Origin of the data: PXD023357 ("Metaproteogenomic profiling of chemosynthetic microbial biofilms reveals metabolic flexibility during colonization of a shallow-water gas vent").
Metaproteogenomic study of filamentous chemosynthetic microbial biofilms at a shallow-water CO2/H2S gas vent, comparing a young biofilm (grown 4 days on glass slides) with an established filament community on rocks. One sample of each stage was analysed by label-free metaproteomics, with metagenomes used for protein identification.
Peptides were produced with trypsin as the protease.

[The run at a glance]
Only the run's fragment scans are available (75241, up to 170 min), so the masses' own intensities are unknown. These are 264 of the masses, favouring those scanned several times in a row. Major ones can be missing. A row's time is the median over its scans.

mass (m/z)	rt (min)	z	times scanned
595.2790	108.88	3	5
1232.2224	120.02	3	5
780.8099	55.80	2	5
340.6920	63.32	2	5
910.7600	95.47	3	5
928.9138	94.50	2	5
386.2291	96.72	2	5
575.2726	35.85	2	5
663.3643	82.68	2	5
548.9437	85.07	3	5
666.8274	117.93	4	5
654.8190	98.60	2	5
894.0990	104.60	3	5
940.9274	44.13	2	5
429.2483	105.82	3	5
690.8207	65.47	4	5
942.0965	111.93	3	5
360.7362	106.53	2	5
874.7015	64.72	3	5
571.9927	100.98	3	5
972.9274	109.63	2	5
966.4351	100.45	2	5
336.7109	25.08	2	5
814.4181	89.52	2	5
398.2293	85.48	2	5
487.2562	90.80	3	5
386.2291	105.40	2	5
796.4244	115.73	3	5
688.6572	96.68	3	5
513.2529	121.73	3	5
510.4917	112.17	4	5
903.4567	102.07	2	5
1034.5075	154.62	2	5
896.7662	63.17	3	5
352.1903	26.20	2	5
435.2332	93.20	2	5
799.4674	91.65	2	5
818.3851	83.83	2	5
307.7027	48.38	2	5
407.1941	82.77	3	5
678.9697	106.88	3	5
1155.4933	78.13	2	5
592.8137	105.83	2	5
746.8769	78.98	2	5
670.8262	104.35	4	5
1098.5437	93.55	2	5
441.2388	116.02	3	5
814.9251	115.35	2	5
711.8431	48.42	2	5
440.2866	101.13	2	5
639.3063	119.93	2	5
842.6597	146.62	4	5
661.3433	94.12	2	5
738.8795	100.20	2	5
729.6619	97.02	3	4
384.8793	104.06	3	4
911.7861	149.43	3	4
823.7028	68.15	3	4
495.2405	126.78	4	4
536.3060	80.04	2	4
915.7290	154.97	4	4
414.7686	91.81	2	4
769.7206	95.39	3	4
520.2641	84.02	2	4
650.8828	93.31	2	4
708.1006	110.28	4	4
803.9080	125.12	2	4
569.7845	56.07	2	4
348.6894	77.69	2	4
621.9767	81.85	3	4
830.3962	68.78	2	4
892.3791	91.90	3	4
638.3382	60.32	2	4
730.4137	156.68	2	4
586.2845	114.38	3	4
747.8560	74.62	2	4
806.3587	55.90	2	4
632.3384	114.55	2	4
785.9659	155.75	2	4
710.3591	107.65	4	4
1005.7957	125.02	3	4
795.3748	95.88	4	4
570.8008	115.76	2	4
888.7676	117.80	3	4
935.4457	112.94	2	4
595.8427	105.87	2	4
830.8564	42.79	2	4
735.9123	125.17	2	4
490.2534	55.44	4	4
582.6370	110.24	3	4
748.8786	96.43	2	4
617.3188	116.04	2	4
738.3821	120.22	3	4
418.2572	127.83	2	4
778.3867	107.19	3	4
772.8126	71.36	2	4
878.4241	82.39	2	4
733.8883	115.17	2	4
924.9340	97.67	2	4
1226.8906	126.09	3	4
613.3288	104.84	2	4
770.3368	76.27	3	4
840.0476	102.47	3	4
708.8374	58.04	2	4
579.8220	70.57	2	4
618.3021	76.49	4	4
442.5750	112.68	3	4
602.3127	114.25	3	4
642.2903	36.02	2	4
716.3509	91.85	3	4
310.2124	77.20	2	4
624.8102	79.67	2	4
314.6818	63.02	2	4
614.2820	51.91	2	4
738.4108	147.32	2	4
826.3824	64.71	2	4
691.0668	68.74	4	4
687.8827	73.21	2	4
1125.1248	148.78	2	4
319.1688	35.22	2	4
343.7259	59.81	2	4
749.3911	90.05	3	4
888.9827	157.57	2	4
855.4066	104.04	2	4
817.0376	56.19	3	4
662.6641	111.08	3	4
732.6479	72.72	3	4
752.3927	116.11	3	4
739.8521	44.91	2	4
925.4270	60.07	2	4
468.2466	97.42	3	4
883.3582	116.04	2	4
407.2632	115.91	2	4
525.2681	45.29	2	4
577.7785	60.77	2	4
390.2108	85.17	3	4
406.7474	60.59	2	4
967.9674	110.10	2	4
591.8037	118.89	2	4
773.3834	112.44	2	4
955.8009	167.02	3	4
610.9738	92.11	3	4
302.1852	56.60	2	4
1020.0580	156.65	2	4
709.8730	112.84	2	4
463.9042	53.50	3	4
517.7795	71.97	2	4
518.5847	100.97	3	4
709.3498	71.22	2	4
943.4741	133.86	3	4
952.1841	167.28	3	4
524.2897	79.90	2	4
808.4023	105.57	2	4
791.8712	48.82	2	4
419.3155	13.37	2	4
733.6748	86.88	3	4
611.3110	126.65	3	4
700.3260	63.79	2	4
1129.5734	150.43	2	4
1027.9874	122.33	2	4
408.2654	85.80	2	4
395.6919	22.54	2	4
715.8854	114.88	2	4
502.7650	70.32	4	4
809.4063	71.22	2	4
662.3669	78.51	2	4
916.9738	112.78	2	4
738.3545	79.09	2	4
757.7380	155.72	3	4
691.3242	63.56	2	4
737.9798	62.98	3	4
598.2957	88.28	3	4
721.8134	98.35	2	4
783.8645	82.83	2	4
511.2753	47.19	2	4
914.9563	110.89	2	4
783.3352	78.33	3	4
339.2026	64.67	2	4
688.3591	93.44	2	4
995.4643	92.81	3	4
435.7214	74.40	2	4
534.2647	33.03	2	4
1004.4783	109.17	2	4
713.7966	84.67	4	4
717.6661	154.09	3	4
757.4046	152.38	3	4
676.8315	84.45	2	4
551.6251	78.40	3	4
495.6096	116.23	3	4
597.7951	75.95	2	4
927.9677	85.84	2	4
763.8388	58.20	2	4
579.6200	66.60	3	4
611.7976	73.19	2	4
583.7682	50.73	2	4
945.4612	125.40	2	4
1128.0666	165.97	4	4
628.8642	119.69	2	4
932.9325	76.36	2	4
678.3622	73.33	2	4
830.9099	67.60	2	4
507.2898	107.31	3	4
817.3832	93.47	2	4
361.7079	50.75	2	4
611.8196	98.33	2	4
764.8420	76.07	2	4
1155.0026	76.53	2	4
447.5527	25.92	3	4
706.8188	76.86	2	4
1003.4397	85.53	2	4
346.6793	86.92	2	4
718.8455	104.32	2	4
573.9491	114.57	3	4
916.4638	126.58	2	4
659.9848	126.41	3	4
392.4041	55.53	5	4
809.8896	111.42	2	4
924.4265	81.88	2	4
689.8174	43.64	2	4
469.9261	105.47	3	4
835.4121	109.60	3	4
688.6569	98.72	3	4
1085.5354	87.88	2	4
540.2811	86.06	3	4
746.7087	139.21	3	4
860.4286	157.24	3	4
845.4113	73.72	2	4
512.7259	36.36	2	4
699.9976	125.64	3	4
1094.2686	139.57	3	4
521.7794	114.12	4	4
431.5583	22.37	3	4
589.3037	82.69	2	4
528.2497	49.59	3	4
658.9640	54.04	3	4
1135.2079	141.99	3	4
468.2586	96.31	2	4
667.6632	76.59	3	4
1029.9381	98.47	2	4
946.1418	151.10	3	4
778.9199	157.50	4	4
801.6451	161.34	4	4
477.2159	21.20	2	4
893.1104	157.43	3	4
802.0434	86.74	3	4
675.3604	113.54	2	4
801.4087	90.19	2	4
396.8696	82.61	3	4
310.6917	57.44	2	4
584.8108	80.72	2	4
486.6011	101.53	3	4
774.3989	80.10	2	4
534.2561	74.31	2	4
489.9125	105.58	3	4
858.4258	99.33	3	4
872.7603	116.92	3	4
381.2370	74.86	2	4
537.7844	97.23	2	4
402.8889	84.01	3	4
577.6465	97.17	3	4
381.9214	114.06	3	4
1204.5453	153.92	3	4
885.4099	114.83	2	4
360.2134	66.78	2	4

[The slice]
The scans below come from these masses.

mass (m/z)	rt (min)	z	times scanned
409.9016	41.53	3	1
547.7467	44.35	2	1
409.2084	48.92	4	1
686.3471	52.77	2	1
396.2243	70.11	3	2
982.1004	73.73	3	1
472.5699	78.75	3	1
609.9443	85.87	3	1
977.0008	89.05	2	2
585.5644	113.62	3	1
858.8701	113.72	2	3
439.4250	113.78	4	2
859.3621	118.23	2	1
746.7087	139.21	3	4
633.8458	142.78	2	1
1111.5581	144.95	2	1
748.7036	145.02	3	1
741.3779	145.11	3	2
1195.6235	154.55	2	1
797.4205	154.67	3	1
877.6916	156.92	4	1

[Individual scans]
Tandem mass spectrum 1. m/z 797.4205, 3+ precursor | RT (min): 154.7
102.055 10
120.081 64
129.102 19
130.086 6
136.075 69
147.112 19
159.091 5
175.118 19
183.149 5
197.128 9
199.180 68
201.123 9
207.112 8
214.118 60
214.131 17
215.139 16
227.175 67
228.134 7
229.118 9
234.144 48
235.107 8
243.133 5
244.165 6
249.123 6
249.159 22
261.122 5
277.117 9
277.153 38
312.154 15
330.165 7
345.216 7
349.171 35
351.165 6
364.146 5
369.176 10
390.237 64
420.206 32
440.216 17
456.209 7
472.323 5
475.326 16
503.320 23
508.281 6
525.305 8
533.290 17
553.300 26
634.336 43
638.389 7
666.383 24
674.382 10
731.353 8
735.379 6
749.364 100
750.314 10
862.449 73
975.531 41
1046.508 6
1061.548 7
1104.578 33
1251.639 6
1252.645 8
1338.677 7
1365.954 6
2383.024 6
Fragment assignments:
| m/z | ion |
|---|---|
| 147.112 | y1 |
| 234.144 | y2 |
| 349.171 | y3 |
| 420.206 | y4 |
| 533.290 | y5 |
| 634.336 | y6 |
| 749.364 | y7 |
| 862.449 | y8 |
| 975.531 | y9 |
| 1104.578 | y10 |
| 1251.639 | y11 |
| 1338.677 | y12 |
| 227.175 | b2 |
| 390.237 | b3 |
| 503.320 | b4 |
| 666.383 | b5 |
| 129.102 | y1-H2O |
| 130.086 | y1-NH3 |
| 731.353 | y7-H2O |
| 199.180 | a2 |
| 475.326 | a4 |
| 638.389 | a5 |
| 197.128 | int. TI-H2O |
| 201.123 | int. ID-CO |
| 207.112 | int. SF-CO |
| 215.139 | int. TI |
| 229.118 | int. ID |
| 235.107 | int. SF |
| 243.133 | int. EL |
| 249.123 | int. FE-CO |
| 249.159 | int. LY-CO |
| 261.122 | int. YP |
| 277.117 | int. FE |
| 277.153 | int. LY |
| 312.154 | int. IDT-H2O |
| 330.165 | int. IDT |
| 364.146 | int. SFE |
| 440.216 | int. YLY |
| 553.300 | int. LYLY |
| 102.055 | E immonium |
| 120.081 | F immonium |
| 136.075 | Y immonium |
| 1252.645 | y11 iso1 |
Candidate peptides:
- ILYLYPSTTSFELIDTIADSK - 99%

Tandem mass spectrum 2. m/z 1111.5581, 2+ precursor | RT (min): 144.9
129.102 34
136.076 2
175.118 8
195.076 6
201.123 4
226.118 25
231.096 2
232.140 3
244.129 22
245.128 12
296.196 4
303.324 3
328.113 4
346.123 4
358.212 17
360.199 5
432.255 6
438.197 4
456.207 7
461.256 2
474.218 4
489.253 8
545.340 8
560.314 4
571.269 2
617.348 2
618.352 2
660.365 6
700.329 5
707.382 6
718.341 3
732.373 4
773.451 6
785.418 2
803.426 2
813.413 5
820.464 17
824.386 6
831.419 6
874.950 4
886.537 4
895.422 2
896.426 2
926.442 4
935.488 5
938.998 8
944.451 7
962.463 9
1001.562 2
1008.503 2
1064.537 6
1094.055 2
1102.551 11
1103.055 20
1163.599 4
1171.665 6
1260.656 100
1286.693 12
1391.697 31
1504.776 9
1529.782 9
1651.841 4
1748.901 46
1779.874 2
Fragment assignments:
| m/z | ion |
|---|---|
| 175.118 | y1 |
| 232.140 | y2 |
| 360.199 | y3 |
| 560.314 | y5 |
| 707.382 | y6 |
| 820.464 | y7 |
| 935.488 | y8 |
| 1064.537 | y9 |
| 1163.599 | y10 |
| 1260.656 | y11 |
| 1391.697 | y12 |
| 1504.776 | y13 |
| 1651.841 | y14 |
| 1748.901 | y15 |
| 874.950 | y15++ |
| 938.998 | y16++ |
| 231.096 | b2 |
| 346.123 | b3 |
| 474.218 | b4 |
| 571.269 | b5 |
| 718.341 | b6 |
| 831.419 | b7 |
| 962.463 | b8 |
| 328.113 | b3-H2O |
| 456.207 | b4-H2O |
| 700.329 | b6-H2O |
| 813.413 | b7-H2O |
| 944.451 | b8-H2O |
| 803.426 | a7 |
| 1102.551 | prec-H2O++ |
| 1103.055 | prec-NH3++ |
| 201.123 | int. SI |
| 244.129 | int. DK |
| 245.128 | int. PF |
| 358.212 | int. PFL |
| 489.253 | int. PFLM |
Candidate peptides:
- ETDKPFLMPVEDIFSIQGR - 99%

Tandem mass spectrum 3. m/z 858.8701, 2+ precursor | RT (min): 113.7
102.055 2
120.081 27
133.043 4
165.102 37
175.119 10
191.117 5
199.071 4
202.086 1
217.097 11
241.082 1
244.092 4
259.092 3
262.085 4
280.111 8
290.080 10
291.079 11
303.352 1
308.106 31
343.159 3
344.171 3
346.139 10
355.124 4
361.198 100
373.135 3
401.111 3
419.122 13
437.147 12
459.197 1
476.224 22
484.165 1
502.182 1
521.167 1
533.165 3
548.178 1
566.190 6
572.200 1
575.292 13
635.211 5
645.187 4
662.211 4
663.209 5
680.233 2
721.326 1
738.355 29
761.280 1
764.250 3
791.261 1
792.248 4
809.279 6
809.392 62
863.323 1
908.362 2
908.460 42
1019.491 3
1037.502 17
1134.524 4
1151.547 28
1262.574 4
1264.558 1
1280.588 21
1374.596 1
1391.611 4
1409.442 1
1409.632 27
Fragment assignments:
| m/z | ion |
|---|---|
| 175.119 | y1 |
| 361.198 | y2 |
| 476.224 | y3 |
| 575.292 | y4 |
| 738.355 | y5 |
| 809.392 | y6 |
| 908.460 | y7 |
| 1037.502 | y8 |
| 1151.547 | y9 |
| 1280.588 | y10 |
| 1409.632 | y11 |
| 308.106 | b2 |
| 437.147 | b3 |
| 566.190 | b4 |
| 680.233 | b5 |
| 809.279 | b6 |
| 344.171 | y2-NH3 |
| 459.197 | y3-NH3 |
| 721.326 | y5-NH3 |
| 1019.491 | y8-H2O |
| 1134.524 | y9-NH3 |
| 1262.574 | y10-H2O |
| 1391.611 | y11-H2O |
| 548.178 | b4-H2O |
| 663.209 | b5-NH3 |
| 791.261 | b6-H2O |
| 792.248 | b6-NH3 |
| 280.111 | a2 |
| 241.082 | int. EE-H2O |
| 244.092 | int. EN |
| 259.092 | int. EE |
| 262.085 | int. C(+57.02)E-CO |
| 290.080 | int. C(+57.02)E |
| 343.159 | int. NEV |
| 355.124 | int. EEN-H2O |
| 373.135 | int. EEN |
| 401.111 | int. C(+57.02)EE-H2O |
| 419.122 | int. C(+57.02)EE |
| 533.165 | int. C(+57.02)EEN |
| 102.055 | E immonium |
| 120.081 | F immonium |
| 133.043 | C(cam) immonium |
Candidate peptides:
- FC(+57.02)EENEVAYVDWR - 99%

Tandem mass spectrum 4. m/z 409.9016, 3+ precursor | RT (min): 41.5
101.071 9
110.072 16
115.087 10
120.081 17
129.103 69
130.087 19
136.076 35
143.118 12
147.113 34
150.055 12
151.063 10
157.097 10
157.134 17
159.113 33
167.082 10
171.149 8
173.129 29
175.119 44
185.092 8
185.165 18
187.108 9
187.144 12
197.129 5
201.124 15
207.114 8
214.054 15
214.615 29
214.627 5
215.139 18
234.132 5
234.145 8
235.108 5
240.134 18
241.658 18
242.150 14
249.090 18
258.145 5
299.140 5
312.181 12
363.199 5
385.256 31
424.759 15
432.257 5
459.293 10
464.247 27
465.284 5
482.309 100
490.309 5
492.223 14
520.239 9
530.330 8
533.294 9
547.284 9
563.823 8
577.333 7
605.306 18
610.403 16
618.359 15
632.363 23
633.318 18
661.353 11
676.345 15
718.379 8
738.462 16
Fragment assignments:
| m/z | ion |
|---|---|
| 175.119 | y1 |
| 385.256 | y3 |
| 482.309 | y4 |
| 241.658 | y4++ |
| 610.403 | y5 |
| 738.462 | y6 |
| 490.309 | y8++ |
| 563.823 | y9++ |
| 249.090 | b2 |
| 465.284 | y4-NH3 |
| 185.092 | b2-CH4SO |
| 101.071 | Q immonium |
Candidate peptides:
- TM(+15.99)LQQKPPIR - 99%

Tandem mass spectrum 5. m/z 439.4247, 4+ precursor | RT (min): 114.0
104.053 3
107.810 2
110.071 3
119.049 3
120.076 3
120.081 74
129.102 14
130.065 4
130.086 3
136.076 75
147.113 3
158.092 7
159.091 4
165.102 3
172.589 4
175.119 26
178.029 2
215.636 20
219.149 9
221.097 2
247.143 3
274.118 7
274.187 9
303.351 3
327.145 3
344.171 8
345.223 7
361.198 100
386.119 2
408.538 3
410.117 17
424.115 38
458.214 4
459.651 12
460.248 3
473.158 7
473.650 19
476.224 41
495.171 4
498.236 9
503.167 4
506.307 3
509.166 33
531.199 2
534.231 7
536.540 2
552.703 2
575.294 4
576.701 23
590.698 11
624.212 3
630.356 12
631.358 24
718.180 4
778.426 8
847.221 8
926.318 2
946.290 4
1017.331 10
Relative to scan 3, this peptide measures about 37.94 Da heavier. Recurring here: that scan's y1, y2, y3 and y4. Shifted by that mass: that scan's b5 to 718.180, b6 to 847.221.
Fragment assignments:
| m/z | ion |
|---|---|
| 175.119 | y1 |
| 361.198 | y2 |
| 476.224 | y3 |
| 575.294 | y4 |
| 718.180 | b5 |
| 847.221 | b6 |
| 946.290 | b7 |
| 1017.331 | b8 |
| 158.092 | y1-NH3 |
| 344.171 | y2-NH3 |
| 172.589 | y2-NH3++ |
| 458.214 | y3-H2O |
| 120.081 | F immonium |
| 136.076 | Y immonium |
| 159.091 | W immonium |
Candidate peptides:
- FC(+57.02)EENEVAYVDWR, carrying a calcium ion in place of two protons (+37.947 Da) at an undetermined site - 90%

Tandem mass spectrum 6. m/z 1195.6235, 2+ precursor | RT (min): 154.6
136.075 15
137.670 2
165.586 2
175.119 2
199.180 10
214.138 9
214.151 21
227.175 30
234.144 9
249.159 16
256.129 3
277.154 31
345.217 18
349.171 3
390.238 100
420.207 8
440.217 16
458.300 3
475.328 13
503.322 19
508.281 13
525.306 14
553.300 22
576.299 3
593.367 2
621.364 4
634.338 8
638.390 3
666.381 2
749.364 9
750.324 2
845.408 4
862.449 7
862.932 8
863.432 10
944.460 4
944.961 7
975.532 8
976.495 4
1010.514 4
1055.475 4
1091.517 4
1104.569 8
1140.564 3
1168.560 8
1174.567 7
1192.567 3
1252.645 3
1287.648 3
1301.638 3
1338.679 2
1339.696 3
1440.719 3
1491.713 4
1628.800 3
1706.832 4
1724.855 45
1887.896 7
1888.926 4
Same neutral mass as scan 1, at another charge and at about the same time. Recurring here: scan 1's y3, y4, y6, y7, y8, y9, y10 and y12.
Fragment assignments:
| m/z | ion |
|---|---|
| 234.144 | y2 |
| 349.171 | y3 |
| 420.207 | y4 |
| 634.338 | y6 |
| 749.364 | y7 |
| 862.449 | y8 |
| 975.532 | y9 |
| 1104.569 | y10 |
| 1338.679 | y12 |
| 1724.855 | y16 |
| 862.932 | y16++ |
| 944.460 | y17++ |
| 227.175 | b2 |
| 390.238 | b3 |
| 503.322 | b4 |
| 666.381 | b5 |
| 1706.832 | y16-H2O |
| 199.180 | a2 |
| 475.328 | a4 |
| 638.390 | a5 |
| 249.159 | int. LY-CO |
| 277.154 | int. LY |
| 440.217 | int. YLY |
| 553.300 | int. LYLY |
| 136.075 | Y immonium |
| 863.432 | y16++ iso1 |
| 944.961 | y17++ iso1 |
Candidate peptides:
- ILYLYPSTTSFELIDTIADSK - 99%

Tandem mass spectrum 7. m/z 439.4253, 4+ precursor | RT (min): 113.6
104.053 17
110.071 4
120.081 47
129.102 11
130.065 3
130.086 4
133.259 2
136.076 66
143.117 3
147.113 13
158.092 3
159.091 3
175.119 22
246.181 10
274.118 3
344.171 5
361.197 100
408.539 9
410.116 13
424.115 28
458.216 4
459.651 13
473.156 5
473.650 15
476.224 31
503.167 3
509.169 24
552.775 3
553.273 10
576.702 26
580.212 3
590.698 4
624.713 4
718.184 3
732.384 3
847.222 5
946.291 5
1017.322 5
Same precursor as scan 5 and at about the same time. Shared peaks include scan 5's b5, b6, b7, b8, y1, y2 and y3.
Fragment assignments:
| m/z | ion |
|---|---|
| 175.119 | y1 |
| 361.197 | y2 |
| 476.224 | y3 |
| 718.184 | b5 |
| 847.222 | b6 |
| 946.291 | b7 |
| 1017.322 | b8 |
| 158.092 | y1-NH3 |
| 344.171 | y2-NH3 |
| 458.216 | y3-H2O |
| 120.081 | F immonium |
| 136.076 | Y immonium |
| 159.091 | W immonium |
Candidate peptides:
- FC(+57.02)EENEVAYVDWR and a calcium ion in place of two protons (+37.947 Da), position not fixed by the fragments - 90%

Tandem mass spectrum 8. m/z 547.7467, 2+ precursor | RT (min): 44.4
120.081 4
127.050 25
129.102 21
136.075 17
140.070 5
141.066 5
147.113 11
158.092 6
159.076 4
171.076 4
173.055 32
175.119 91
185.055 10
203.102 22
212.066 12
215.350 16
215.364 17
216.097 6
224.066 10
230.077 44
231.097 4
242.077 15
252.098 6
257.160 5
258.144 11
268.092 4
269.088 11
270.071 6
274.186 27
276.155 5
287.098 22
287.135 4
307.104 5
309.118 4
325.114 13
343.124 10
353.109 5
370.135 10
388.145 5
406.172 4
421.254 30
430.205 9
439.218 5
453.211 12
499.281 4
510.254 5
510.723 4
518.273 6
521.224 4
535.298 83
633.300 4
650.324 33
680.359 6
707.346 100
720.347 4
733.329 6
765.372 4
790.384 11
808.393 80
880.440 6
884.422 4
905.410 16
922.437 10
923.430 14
Fragment assignments:
| m/z | ion |
|---|---|
| 175.119 | y1 |
| 274.186 | y2 |
| 421.254 | y3 |
| 535.298 | y4 |
| 650.324 | y5 |
| 707.346 | y6 |
| 808.393 | y7 |
| 922.437 | y8 |
| 173.055 | b2 |
| 287.098 | b3 |
| 388.145 | b4 |
| 158.092 | y1-NH3 |
| 257.160 | y2-NH3 |
| 518.273 | y4-NH3 |
| 633.300 | y5-NH3 |
| 790.384 | y7-H2O |
| 905.410 | y8-NH3 |
| 453.211 | y8-NH3++ |
| 510.723 | y9-NH3++ |
| 269.088 | b3-H2O |
| 270.071 | b3-NH3 |
| 370.135 | b4-H2O |
| 141.066 | int. TG-H2O |
| 159.076 | int. TG |
| 216.097 | int. NT |
| 230.077 | int. N(+0.98)N |
| 120.081 | F immonium |
Candidate peptides:
- GN(+0.98)NTGDNFVR - 95%

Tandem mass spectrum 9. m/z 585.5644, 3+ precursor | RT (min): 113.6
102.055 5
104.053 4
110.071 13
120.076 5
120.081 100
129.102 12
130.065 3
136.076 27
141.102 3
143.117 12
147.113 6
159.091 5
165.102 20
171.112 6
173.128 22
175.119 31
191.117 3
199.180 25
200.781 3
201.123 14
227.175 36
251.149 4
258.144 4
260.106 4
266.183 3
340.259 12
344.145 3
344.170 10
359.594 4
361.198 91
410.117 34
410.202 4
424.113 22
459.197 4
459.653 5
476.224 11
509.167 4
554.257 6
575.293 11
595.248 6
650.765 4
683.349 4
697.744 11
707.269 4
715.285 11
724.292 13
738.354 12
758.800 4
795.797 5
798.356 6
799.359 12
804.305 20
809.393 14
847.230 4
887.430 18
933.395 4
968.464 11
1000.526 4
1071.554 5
Same neutral mass as scan 7, in a different charge state and at about the same time. A modification may sit on another residue here, which would move the fragments between the two sites. The peaks in common include scan 7's b6, y1, y2 and y3.
Fragment assignments:
| m/z | ion |
|---|---|
| 175.119 | y1 |
| 361.198 | y2 |
| 476.224 | y3 |
| 575.293 | y4 |
| 738.354 | y5 |
| 809.393 | y6 |
| 595.248 | y9++ |
| 724.292 | y11++ |
| 804.305 | y12++ |
| 847.230 | b6 |
| 344.170 | y2-NH3 |
| 459.197 | y3-NH3 |
| 650.765 | y10-H2O++ |
| 715.285 | y11-H2O++ |
| 795.797 | y12-NH3++ |
| 143.117 | int. VA-CO |
| 171.112 | int. VA |
| 102.055 | E immonium |
| 120.081 | F immonium |
| 136.076 | Y immonium |
| 159.091 | W immonium |
Candidate peptides:
- FC(+57.02)EENEVAYVDWR + a calcium ion in place of two protons (+37.947 Da) (site open) - 90%

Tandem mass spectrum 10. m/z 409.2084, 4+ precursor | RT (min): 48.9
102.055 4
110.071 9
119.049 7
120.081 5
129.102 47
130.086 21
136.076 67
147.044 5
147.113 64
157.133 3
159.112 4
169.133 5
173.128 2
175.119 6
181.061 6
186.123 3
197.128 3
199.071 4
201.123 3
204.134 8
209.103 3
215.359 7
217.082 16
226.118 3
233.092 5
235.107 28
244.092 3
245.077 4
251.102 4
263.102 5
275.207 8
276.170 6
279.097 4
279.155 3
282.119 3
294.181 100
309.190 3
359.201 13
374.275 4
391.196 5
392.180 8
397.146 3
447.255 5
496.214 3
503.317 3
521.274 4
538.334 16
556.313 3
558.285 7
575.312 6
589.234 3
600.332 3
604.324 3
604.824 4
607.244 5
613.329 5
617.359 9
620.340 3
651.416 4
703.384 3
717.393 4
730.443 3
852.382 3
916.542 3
Fragment assignments:
| m/z | ion |
|---|---|
| 147.113 | y1 |
| 275.207 | y2 |
| 374.275 | y3 |
| 503.317 | y4 |
| 617.359 | y5 |
| 730.443 | y6 |
| 916.542 | y8 |
| 279.097 | b2 |
| 129.102 | y1-H2O |
| 130.086 | y1-NH3 |
| 600.332 | y5-NH3 |
| 604.324 | y11-NH3++ |
| 251.102 | a2 |
| 282.119 | int. GHS |
| 102.055 | E immonium |
| 110.071 | H immonium |
| 136.076 | Y immonium |
| 604.824 | y11-NH3++ iso1 |
Candidate peptides:
- YDENGHSVINEVKK picked at isotope +2 - 95%

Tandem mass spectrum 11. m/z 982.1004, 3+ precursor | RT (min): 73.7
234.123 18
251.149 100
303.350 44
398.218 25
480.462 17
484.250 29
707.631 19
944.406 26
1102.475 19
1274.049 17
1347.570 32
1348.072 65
Fragment assignments:
| m/z | ion |
|---|---|
| 944.406 | y17++ |
| 1102.475 | y21++ |
| 1347.570 | y25++ |
| 251.149 | b2 |
| 1348.072 | y25++ iso1 |
Candidate peptides:
- IHC(+57.02)GC(+57.02)IASASAYTLM(+15.99)DAGGIEC(+57.02)LAC(+57.02)AR - 60%
- something unlisted - 40%

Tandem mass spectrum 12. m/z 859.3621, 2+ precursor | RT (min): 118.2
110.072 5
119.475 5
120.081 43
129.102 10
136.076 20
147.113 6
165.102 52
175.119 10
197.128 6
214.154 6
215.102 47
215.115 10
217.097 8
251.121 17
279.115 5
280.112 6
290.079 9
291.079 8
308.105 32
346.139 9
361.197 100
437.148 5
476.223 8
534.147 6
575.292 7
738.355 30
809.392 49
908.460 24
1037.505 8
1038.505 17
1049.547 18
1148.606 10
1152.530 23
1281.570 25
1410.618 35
Relative to scan 3, the neutral mass is about 0.98 Da heavier. Shared peaks include scan 3's y1, y2, y3, y4, y5, y6, y7 and y8. Moved by the same mass: scan 3's y9 to 1152.530, y10 to 1281.570, y11 to 1410.618.
Fragment assignments:
| m/z | ion |
|---|---|
| 175.119 | y1 |
| 361.197 | y2 |
| 476.223 | y3 |
| 575.292 | y4 |
| 738.355 | y5 |
| 809.392 | y6 |
| 908.460 | y7 |
| 1037.505 | y8 |
| 1152.530 | y9 |
| 1281.570 | y10 |
| 1410.618 | y11 |
| 308.105 | b2 |
| 437.148 | b3 |
| 280.112 | a2 |
| 215.102 | int. VD |
| 290.079 | int. C(+57.02)E |
| 534.147 | int. C(+57.02)EEN(+0.98) |
| 120.081 | F immonium |
| 136.076 | Y immonium |
Candidate peptides:
- FC(+57.02)EEN(+0.98)EVAYVDWR - 99%

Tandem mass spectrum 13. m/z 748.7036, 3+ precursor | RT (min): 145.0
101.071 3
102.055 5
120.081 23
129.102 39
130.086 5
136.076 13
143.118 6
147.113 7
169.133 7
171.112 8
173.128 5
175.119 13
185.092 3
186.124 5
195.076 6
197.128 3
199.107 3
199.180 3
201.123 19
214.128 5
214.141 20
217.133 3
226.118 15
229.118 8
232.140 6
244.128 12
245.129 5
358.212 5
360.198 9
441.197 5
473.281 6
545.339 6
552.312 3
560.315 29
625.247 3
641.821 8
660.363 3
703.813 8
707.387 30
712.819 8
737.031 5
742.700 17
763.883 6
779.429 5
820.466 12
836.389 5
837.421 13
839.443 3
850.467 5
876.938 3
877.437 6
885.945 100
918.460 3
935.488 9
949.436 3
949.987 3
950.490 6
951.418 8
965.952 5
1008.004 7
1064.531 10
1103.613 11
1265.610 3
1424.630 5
Against scan 2, the neutral mass is about 21.99 Da heavier. Recurring here: that scan's y1, y2, y3, y5, y6, y7 and y8. Moved by the same mass, divided by the ion's charge: that scan's y15++ to 885.945, y16++ to 949.987.
Fragment assignments:
| m/z | ion |
|---|---|
| 175.119 | y1 |
| 232.140 | y2 |
| 360.198 | y3 |
| 473.281 | y4 |
| 560.315 | y5 |
| 707.387 | y6 |
| 820.466 | y7 |
| 935.488 | y8 |
| 641.821 | y11++ |
| 763.883 | y13++ |
| 837.421 | y14++ |
| 885.945 | y15++ |
| 949.987 | y16++ |
| 1424.630 | b12 |
| 712.819 | b12++ |
| 214.128 | y2-H2O |
| 918.460 | y8-NH3 |
| 1265.610 | y11-NH3 |
| 876.938 | y15-H2O++ |
| 877.437 | y15-NH3++ |
| 703.813 | b12-H2O++ |
| 102.055 | a1 |
| 742.700 | prec-H2O+++ |
| 169.133 | int. PV-CO |
| 173.128 | int. SI-CO |
| 197.128 | int. PV |
| 201.123 | int. SI |
| 217.133 | int. PF-CO |
| 229.118 | int. DI |
| 244.128 | int. DK |
| 245.129 | int. PF |
| 358.212 | int. PFL |
| 101.071 | Q immonium |
| 120.081 | F immonium |
| 950.490 | y16++ iso1 |
Candidate peptides:
- ETDKPFLMPVEDIFSIQGR with a sodium ion in place of a proton (+21.982 Da) (unlocalised) - 90%

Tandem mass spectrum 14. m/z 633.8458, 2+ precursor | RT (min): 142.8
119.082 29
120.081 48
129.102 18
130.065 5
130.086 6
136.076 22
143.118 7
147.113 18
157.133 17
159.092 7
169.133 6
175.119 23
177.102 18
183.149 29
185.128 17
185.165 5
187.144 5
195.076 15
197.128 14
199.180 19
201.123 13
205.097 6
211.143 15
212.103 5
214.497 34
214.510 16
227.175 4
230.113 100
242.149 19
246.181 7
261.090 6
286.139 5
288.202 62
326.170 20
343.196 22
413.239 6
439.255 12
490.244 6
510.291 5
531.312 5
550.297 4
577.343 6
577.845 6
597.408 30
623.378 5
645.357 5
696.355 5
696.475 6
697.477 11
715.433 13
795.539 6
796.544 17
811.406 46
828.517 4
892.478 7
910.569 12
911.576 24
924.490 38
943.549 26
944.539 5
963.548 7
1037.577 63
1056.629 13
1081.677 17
Fragment assignments:
| m/z | ion |
|---|---|
| 175.119 | y1 |
| 288.202 | y2 |
| 550.297 | y4 |
| 811.406 | y6 |
| 924.490 | y7 |
| 1037.577 | y8 |
| 230.113 | b2 |
| 343.196 | b3 |
| 510.291 | y8-H2O++ |
| 212.103 | b2-H2O |
| 326.170 | b3-NH3 |
| 439.255 | b4-NH3 |
| 199.180 | int. LI-CO |
| 227.175 | int. LI |
| 242.149 | int. QL |
| 120.081 | F immonium |
Candidate peptides:
- TQLINFFDIR - 99%

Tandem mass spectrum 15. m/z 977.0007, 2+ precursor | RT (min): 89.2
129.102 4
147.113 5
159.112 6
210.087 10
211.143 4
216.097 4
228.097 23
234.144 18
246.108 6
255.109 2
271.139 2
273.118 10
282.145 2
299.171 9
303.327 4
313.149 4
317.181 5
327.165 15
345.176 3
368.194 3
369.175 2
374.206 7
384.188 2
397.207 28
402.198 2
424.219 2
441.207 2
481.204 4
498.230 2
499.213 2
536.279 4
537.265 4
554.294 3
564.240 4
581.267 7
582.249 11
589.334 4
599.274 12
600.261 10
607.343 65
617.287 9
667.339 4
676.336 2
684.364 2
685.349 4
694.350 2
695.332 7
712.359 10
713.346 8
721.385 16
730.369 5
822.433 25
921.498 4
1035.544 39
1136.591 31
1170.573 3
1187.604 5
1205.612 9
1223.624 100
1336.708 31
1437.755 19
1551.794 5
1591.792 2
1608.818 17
Fragment assignments:
| m/z | ion |
|---|---|
| 147.113 | y1 |
| 234.144 | y2 |
| 397.207 | y3 |
| 607.343 | y5 |
| 721.385 | y6 |
| 246.108 | b3 |
| 345.176 | b4 |
| 402.198 | b5 |
| 617.287 | b7 |
| 129.102 | y1-H2O |
| 589.334 | y5-H2O |
| 228.097 | b3-H2O |
| 327.165 | b4-H2O |
| 384.188 | b5-H2O |
| 498.230 | b6-H2O |
| 499.213 | b6-NH3 |
| 599.274 | b7-H2O |
| 600.261 | b7-NH3 |
| 317.181 | a4 |
| 255.109 | int. GNT-H2O |
| 271.139 | int. VGN |
| 273.118 | int. GNT |
| 374.206 | int. PIY |
Candidate peptides:
- ASSVGNTVSSGGVQNPIYSK picked at isotope +1 - 90%

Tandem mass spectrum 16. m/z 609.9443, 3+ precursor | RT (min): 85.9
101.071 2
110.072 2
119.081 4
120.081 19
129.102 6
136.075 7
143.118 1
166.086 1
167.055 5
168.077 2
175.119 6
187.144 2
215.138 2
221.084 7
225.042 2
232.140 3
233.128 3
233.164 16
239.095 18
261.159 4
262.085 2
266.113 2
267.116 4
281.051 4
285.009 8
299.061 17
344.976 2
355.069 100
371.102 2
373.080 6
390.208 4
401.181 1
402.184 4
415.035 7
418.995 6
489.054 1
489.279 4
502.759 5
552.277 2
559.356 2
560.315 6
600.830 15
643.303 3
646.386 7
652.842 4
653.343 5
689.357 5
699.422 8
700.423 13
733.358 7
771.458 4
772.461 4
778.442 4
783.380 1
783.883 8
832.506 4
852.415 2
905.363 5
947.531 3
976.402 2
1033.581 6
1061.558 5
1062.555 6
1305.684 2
Fragment assignments:
| m/z | ion |
|---|---|
| 175.119 | y1 |
| 390.208 | y4 |
| 489.279 | y5 |
| 560.315 | y6 |
| 689.357 | y7 |
| 852.415 | y8 |
| 643.303 | b5 |
| 905.363 | b7 |
| 976.402 | b8 |
| 136.075 | Y immonium |
Candidate peptides:
- EREDLM(+15.99)DAYEAVSGAR - 90%

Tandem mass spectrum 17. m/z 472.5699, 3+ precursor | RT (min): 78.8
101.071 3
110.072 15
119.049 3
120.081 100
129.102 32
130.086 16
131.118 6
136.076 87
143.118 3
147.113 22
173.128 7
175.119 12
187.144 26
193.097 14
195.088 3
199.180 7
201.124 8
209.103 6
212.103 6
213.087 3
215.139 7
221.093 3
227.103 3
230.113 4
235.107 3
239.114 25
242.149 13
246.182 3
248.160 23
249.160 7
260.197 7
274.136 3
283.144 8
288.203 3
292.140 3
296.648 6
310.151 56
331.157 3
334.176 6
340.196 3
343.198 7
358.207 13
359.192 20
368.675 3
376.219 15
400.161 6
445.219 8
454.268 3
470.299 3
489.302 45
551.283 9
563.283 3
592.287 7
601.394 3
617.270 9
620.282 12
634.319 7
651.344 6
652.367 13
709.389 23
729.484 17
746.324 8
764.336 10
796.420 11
Fragment assignments:
| m/z | ion |
|---|---|
| 147.113 | y1 |
| 248.160 | y2 |
| 376.219 | y3 |
| 489.302 | y4 |
| 652.367 | y5 |
| 709.389 | y6 |
| 796.420 | y7 |
| 239.114 | b2 |
| 310.151 | b3 |
| 620.282 | b5 |
| 764.336 | b7 |
| 129.102 | y1-H2O |
| 130.086 | y1-NH3 |
| 358.207 | y3-H2O |
| 359.192 | y3-NH3 |
| 292.140 | b3-H2O |
| 746.324 | b7-H2O |
| 592.287 | a5 |
| 193.097 | int. GY-CO |
| 209.103 | int. HA |
| 212.103 | int. QT-H2O |
| 221.093 | int. GY |
| 230.113 | int. QT |
| 235.107 | int. AY |
| 242.149 | int. LQ |
| 334.176 | int. GYL |
| 343.198 | int. LQT |
| 101.071 | Q immonium |
| 110.072 | H immonium |
| 120.081 | F immonium |
| 136.076 | Y immonium |
Candidate peptides:
- THAYFSGYLQTK - 99%

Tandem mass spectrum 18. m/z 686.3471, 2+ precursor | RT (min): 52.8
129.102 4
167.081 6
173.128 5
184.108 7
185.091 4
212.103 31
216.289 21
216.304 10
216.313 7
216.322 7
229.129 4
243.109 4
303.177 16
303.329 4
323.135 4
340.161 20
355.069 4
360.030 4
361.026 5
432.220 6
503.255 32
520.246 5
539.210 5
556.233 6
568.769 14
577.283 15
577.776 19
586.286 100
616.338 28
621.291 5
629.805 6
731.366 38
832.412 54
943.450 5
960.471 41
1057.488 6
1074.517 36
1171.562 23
Fragment assignments:
| m/z | ion |
|---|---|
| 303.177 | y3 |
| 432.220 | y4 |
| 503.255 | y5 |
| 616.338 | y6 |
| 731.366 | y7 |
| 832.412 | y8 |
| 960.471 | y9 |
| 1074.517 | y10 |
| 1171.562 | y11 |
| 586.286 | y11++ |
| 629.805 | y12++ |
| 229.129 | y2-NH3 |
| 943.450 | y9-NH3 |
| 1057.488 | y10-NH3 |
| 577.283 | y11-H2O++ |
| 577.776 | y11-NH3++ |
| 621.291 | y12-NH3++ |
| 173.128 | a2 |
| 167.081 | int. SP-H2O |
| 184.108 | int. PN-CO |
| 185.091 | int. SP |
| 212.103 | int. PN |
| 243.109 | int. NQ |
| 340.161 | int. PNQ |
| 556.233 | int. PNQTD |
Candidate peptides:
- LSPNQTDIAEGAR - 99%

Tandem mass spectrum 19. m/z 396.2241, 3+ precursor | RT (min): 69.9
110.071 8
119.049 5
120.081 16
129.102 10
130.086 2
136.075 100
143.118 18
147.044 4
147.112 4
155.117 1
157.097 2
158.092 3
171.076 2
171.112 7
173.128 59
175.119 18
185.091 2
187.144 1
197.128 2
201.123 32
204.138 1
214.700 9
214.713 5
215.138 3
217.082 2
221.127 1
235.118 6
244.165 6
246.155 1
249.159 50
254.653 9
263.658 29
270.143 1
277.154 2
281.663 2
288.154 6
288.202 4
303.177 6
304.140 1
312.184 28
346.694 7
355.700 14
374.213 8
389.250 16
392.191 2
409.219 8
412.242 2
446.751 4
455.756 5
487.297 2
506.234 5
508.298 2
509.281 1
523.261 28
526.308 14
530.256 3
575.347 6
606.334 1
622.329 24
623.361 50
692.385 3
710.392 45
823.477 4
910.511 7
Fragment assignments:
| m/z | ion |
|---|---|
| 175.119 | y1 |
| 288.202 | y2 |
| 389.250 | y3 |
| 526.308 | y4 |
| 263.658 | y4++ |
| 623.361 | y5 |
| 312.184 | y5++ |
| 710.392 | y6 |
| 355.700 | y6++ |
| 823.477 | y7 |
| 412.242 | y7++ |
| 910.511 | y8 |
| 455.756 | y8++ |
| 277.154 | b2 |
| 158.092 | y1-NH3 |
| 508.298 | y4-H2O |
| 509.281 | y4-NH3 |
| 254.653 | y4-H2O++ |
| 606.334 | y5-NH3 |
| 303.177 | y5-H2O++ |
| 692.385 | y6-H2O |
| 346.694 | y6-H2O++ |
| 446.751 | y8-H2O++ |
| 249.159 | a2 |
| 157.097 | int. SP-CO |
| 173.128 | int. IS-CO |
| 185.091 | int. SP |
| 187.144 | int. TI-CO |
| 197.128 | int. TI-H2O |
| 201.123 | int. IS |
| 215.138 | int. TI |
| 235.118 | int. PH |
| 270.143 | int. SLS-H2O |
| 288.154 | int. SLS |
| 110.071 | H immonium |
| 136.075 | Y immonium |
Candidate peptides:
- YISLSPHTIR - 99%

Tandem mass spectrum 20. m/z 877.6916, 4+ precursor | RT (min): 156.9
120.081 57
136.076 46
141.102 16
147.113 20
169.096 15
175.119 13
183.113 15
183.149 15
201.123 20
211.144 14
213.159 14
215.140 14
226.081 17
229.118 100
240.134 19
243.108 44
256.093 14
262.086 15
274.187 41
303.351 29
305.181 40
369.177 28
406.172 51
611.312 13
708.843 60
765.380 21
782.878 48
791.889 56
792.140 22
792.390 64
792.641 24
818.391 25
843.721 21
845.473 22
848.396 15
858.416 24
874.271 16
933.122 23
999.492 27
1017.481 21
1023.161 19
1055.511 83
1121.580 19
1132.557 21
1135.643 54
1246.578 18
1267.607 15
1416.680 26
Fragment assignments:
| m/z | ion |
|---|---|
| 147.113 | y1 |
| 305.181 | y3 |
| 1246.578 | y11 |
| 1416.680 | y13 |
| 708.843 | y13++ |
| 765.380 | y14++ |
| 858.416 | y16++ |
| 999.492 | y27+++ |
| 1023.161 | y28+++ |
| 1055.511 | y29+++ |
| 229.118 | b2 |
| 791.889 | y15-H2O++ |
| 792.390 | y15-NH3++ |
| 1121.580 | b21-H2O++ |
| 201.123 | a2 |
| 141.102 | int. PA-CO |
| 169.096 | int. PA |
| 183.149 | int. LP-CO |
| 211.144 | int. LP |
| 213.159 | int. VL |
| 240.134 | int. PAA |
| 262.086 | int. C(+57.02)T |
| 369.177 | int. PAAE |
Candidate peptides:
- IDLPAAEPERVLEEVEDAIGIDC(+57.02)TEHSLVSAK picked at isotope +2 - 70%
- IDLPAAEPERVLEEVEDAIGLDC(+57.02)TEHSLVSAK picked at isotope +2 - 20%
The sequence fits with Ile and with Leu.

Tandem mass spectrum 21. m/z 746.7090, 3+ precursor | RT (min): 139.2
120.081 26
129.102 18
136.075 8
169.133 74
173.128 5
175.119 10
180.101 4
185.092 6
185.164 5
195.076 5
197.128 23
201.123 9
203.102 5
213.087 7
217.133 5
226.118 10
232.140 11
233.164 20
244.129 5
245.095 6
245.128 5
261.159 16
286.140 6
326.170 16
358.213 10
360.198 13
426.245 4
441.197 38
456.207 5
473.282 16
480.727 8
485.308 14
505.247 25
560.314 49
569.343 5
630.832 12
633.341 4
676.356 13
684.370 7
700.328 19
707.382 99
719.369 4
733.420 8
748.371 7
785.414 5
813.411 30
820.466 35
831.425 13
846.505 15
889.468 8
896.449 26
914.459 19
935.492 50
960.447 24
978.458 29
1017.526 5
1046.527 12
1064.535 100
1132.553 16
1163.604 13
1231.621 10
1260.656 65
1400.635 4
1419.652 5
Compared with scan 2, this peptide measures about 16.00 Da heavier. Recurring here: scan 2's y3, y5, y6, y7, y8, y9, y10 and y11. Moved by the same mass: scan 2's b8 to 978.458.
Fragment assignments:
| m/z | ion |
|---|---|
| 175.119 | y1 |
| 232.140 | y2 |
| 360.198 | y3 |
| 473.282 | y4 |
| 560.314 | y5 |
| 707.382 | y6 |
| 820.466 | y7 |
| 935.492 | y8 |
| 1064.535 | y9 |
| 1163.604 | y10 |
| 1260.656 | y11 |
| 630.832 | y11++ |
| 286.140 | b5++ |
| 831.425 | b7 |
| 978.458 | b8 |
| 1046.527 | y9-H2O |
| 213.087 | b2-H2O |
| 456.207 | b4-H2O |
| 700.328 | b6-H2O |
| 813.411 | b7-H2O |
| 914.459 | b8-CH4SO |
| 960.447 | b8-H2O |
| 480.727 | b8-H2O++ |
| 1400.635 | b12-H2O |
| 203.102 | a2 |
| 169.133 | int. PV-CO |
| 173.128 | int. SI-CO |
| 197.128 | int. PV |
| 201.123 | int. SI |
| 217.133 | int. PF-CO |
| 233.164 | int. FL-CO |
| 244.129 | int. DK |
| 245.095 | int. M(+15.99)P |
| 245.128 | int. PF |
| 261.159 | int. FL |
| 326.170 | int. PVE |
| 358.213 | int. PFL |
| 441.197 | int. PVED |
| 505.247 | int. PFLM(+15.99) |
| 120.081 | F immonium |
Candidate peptides:
- ETDKPFLM(+15.99)PVEDIFSIQGR - 99%

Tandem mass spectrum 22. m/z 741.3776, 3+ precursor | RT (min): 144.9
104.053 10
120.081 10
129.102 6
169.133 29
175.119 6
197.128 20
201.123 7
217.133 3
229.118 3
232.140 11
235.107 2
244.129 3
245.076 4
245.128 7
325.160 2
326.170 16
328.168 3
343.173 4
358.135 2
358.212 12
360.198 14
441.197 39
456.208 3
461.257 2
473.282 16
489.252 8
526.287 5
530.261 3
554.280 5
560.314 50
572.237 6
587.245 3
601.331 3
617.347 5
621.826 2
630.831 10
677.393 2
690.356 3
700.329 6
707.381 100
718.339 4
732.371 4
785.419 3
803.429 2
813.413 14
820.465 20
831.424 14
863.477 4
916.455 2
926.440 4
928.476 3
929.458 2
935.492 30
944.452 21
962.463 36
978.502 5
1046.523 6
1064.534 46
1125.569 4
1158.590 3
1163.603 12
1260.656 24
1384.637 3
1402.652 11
Same neutral mass as scan 2, at another charge and at about the same time. The peaks in common include that scan's y3, y5, y6, y7, y8, y9, y10 and y11.
Fragment assignments:
| m/z | ion |
|---|---|
| 175.119 | y1 |
| 232.140 | y2 |
| 360.198 | y3 |
| 473.282 | y4 |
| 560.314 | y5 |
| 707.381 | y6 |
| 820.465 | y7 |
| 935.492 | y8 |
| 1064.534 | y9 |
| 1163.603 | y10 |
| 1260.656 | y11 |
| 630.831 | y11++ |
| 718.339 | b6 |
| 831.424 | b7 |
| 962.463 | b8 |
| 530.261 | b9++ |
| 1158.590 | b10 |
| 1402.652 | b12 |
| 343.173 | y3-NH3 |
| 690.356 | y6-NH3 |
| 1046.523 | y9-H2O |
| 621.826 | y11-H2O++ |
| 456.208 | b4-H2O |
| 700.329 | b6-H2O |
| 813.413 | b7-H2O |
| 944.452 | b8-H2O |
| 1384.637 | b12-H2O |
| 803.429 | a7 |
| 169.133 | int. PV-CO |
| 197.128 | int. PV |
| 201.123 | int. SI |
| 217.133 | int. PF-CO |
| 229.118 | int. VE |
| 235.107 | int. FS |
| 244.129 | int. DK |
| 245.076 | int. ED |
| 245.128 | int. PF |
| 326.170 | int. PVE |
| 328.168 | int. MPV |
| 358.212 | int. PFL |
| 441.197 | int. PVED |
| 489.252 | int. PFLM |
| 554.280 | int. PVEDI |
| 104.053 | M immonium |
| 120.081 | F immonium |
Candidate peptides:
- ETDKPFLMPVEDIFSIQGR - 99%

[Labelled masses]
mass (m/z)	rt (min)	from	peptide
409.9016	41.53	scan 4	TM(+15.99)LQQKPPIR
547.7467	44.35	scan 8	GN(+0.98)NTGDNFVR
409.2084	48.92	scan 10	YDENGHSVINEVKK picked at isotope +2
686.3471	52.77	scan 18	LSPNQTDIAEGAR
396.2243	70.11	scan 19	YISLSPHTIR
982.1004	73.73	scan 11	IHC(+57.02)GC(+57.02)IASASAYTLM(+15.99)DAGGIEC(+57.02)LAC(+57.02)AR (uncertain)
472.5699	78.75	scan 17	THAYFSGYLQTK
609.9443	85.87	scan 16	EREDLM(+15.99)DAYEAVSGAR
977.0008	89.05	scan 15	ASSVGNTVSSGGVQNPIYSK picked at isotope +1
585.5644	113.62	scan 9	FC(+57.02)EENEVAYVDWR + a calcium ion in place of two protons (+37.947 Da) (site open)
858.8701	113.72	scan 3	FC(+57.02)EENEVAYVDWR
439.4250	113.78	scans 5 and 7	FC(+57.02)EENEVAYVDWR with a calcium ion in place of two protons (+37.947 Da) (unlocalised)
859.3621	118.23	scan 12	FC(+57.02)EEN(+0.98)EVAYVDWR
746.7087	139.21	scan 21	ETDKPFLM(+15.99)PVEDIFSIQGR
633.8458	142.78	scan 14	TQLINFFDIR
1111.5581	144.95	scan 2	ETDKPFLMPVEDIFSIQGR
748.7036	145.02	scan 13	ETDKPFLMPVEDIFSIQGR with a sodium ion in place of a proton (+21.982 Da); the site is not settled
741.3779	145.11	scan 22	ETDKPFLMPVEDIFSIQGR
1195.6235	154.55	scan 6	ILYLYPSTTSFELIDTIADSK
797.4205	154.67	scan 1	ILYLYPSTTSFELIDTIADSK
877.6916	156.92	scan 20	IDLPAAEPERVLEEVEDAIGIDC(+57.02)TEHSLVSAK picked at isotope +2 (I or L uncertain)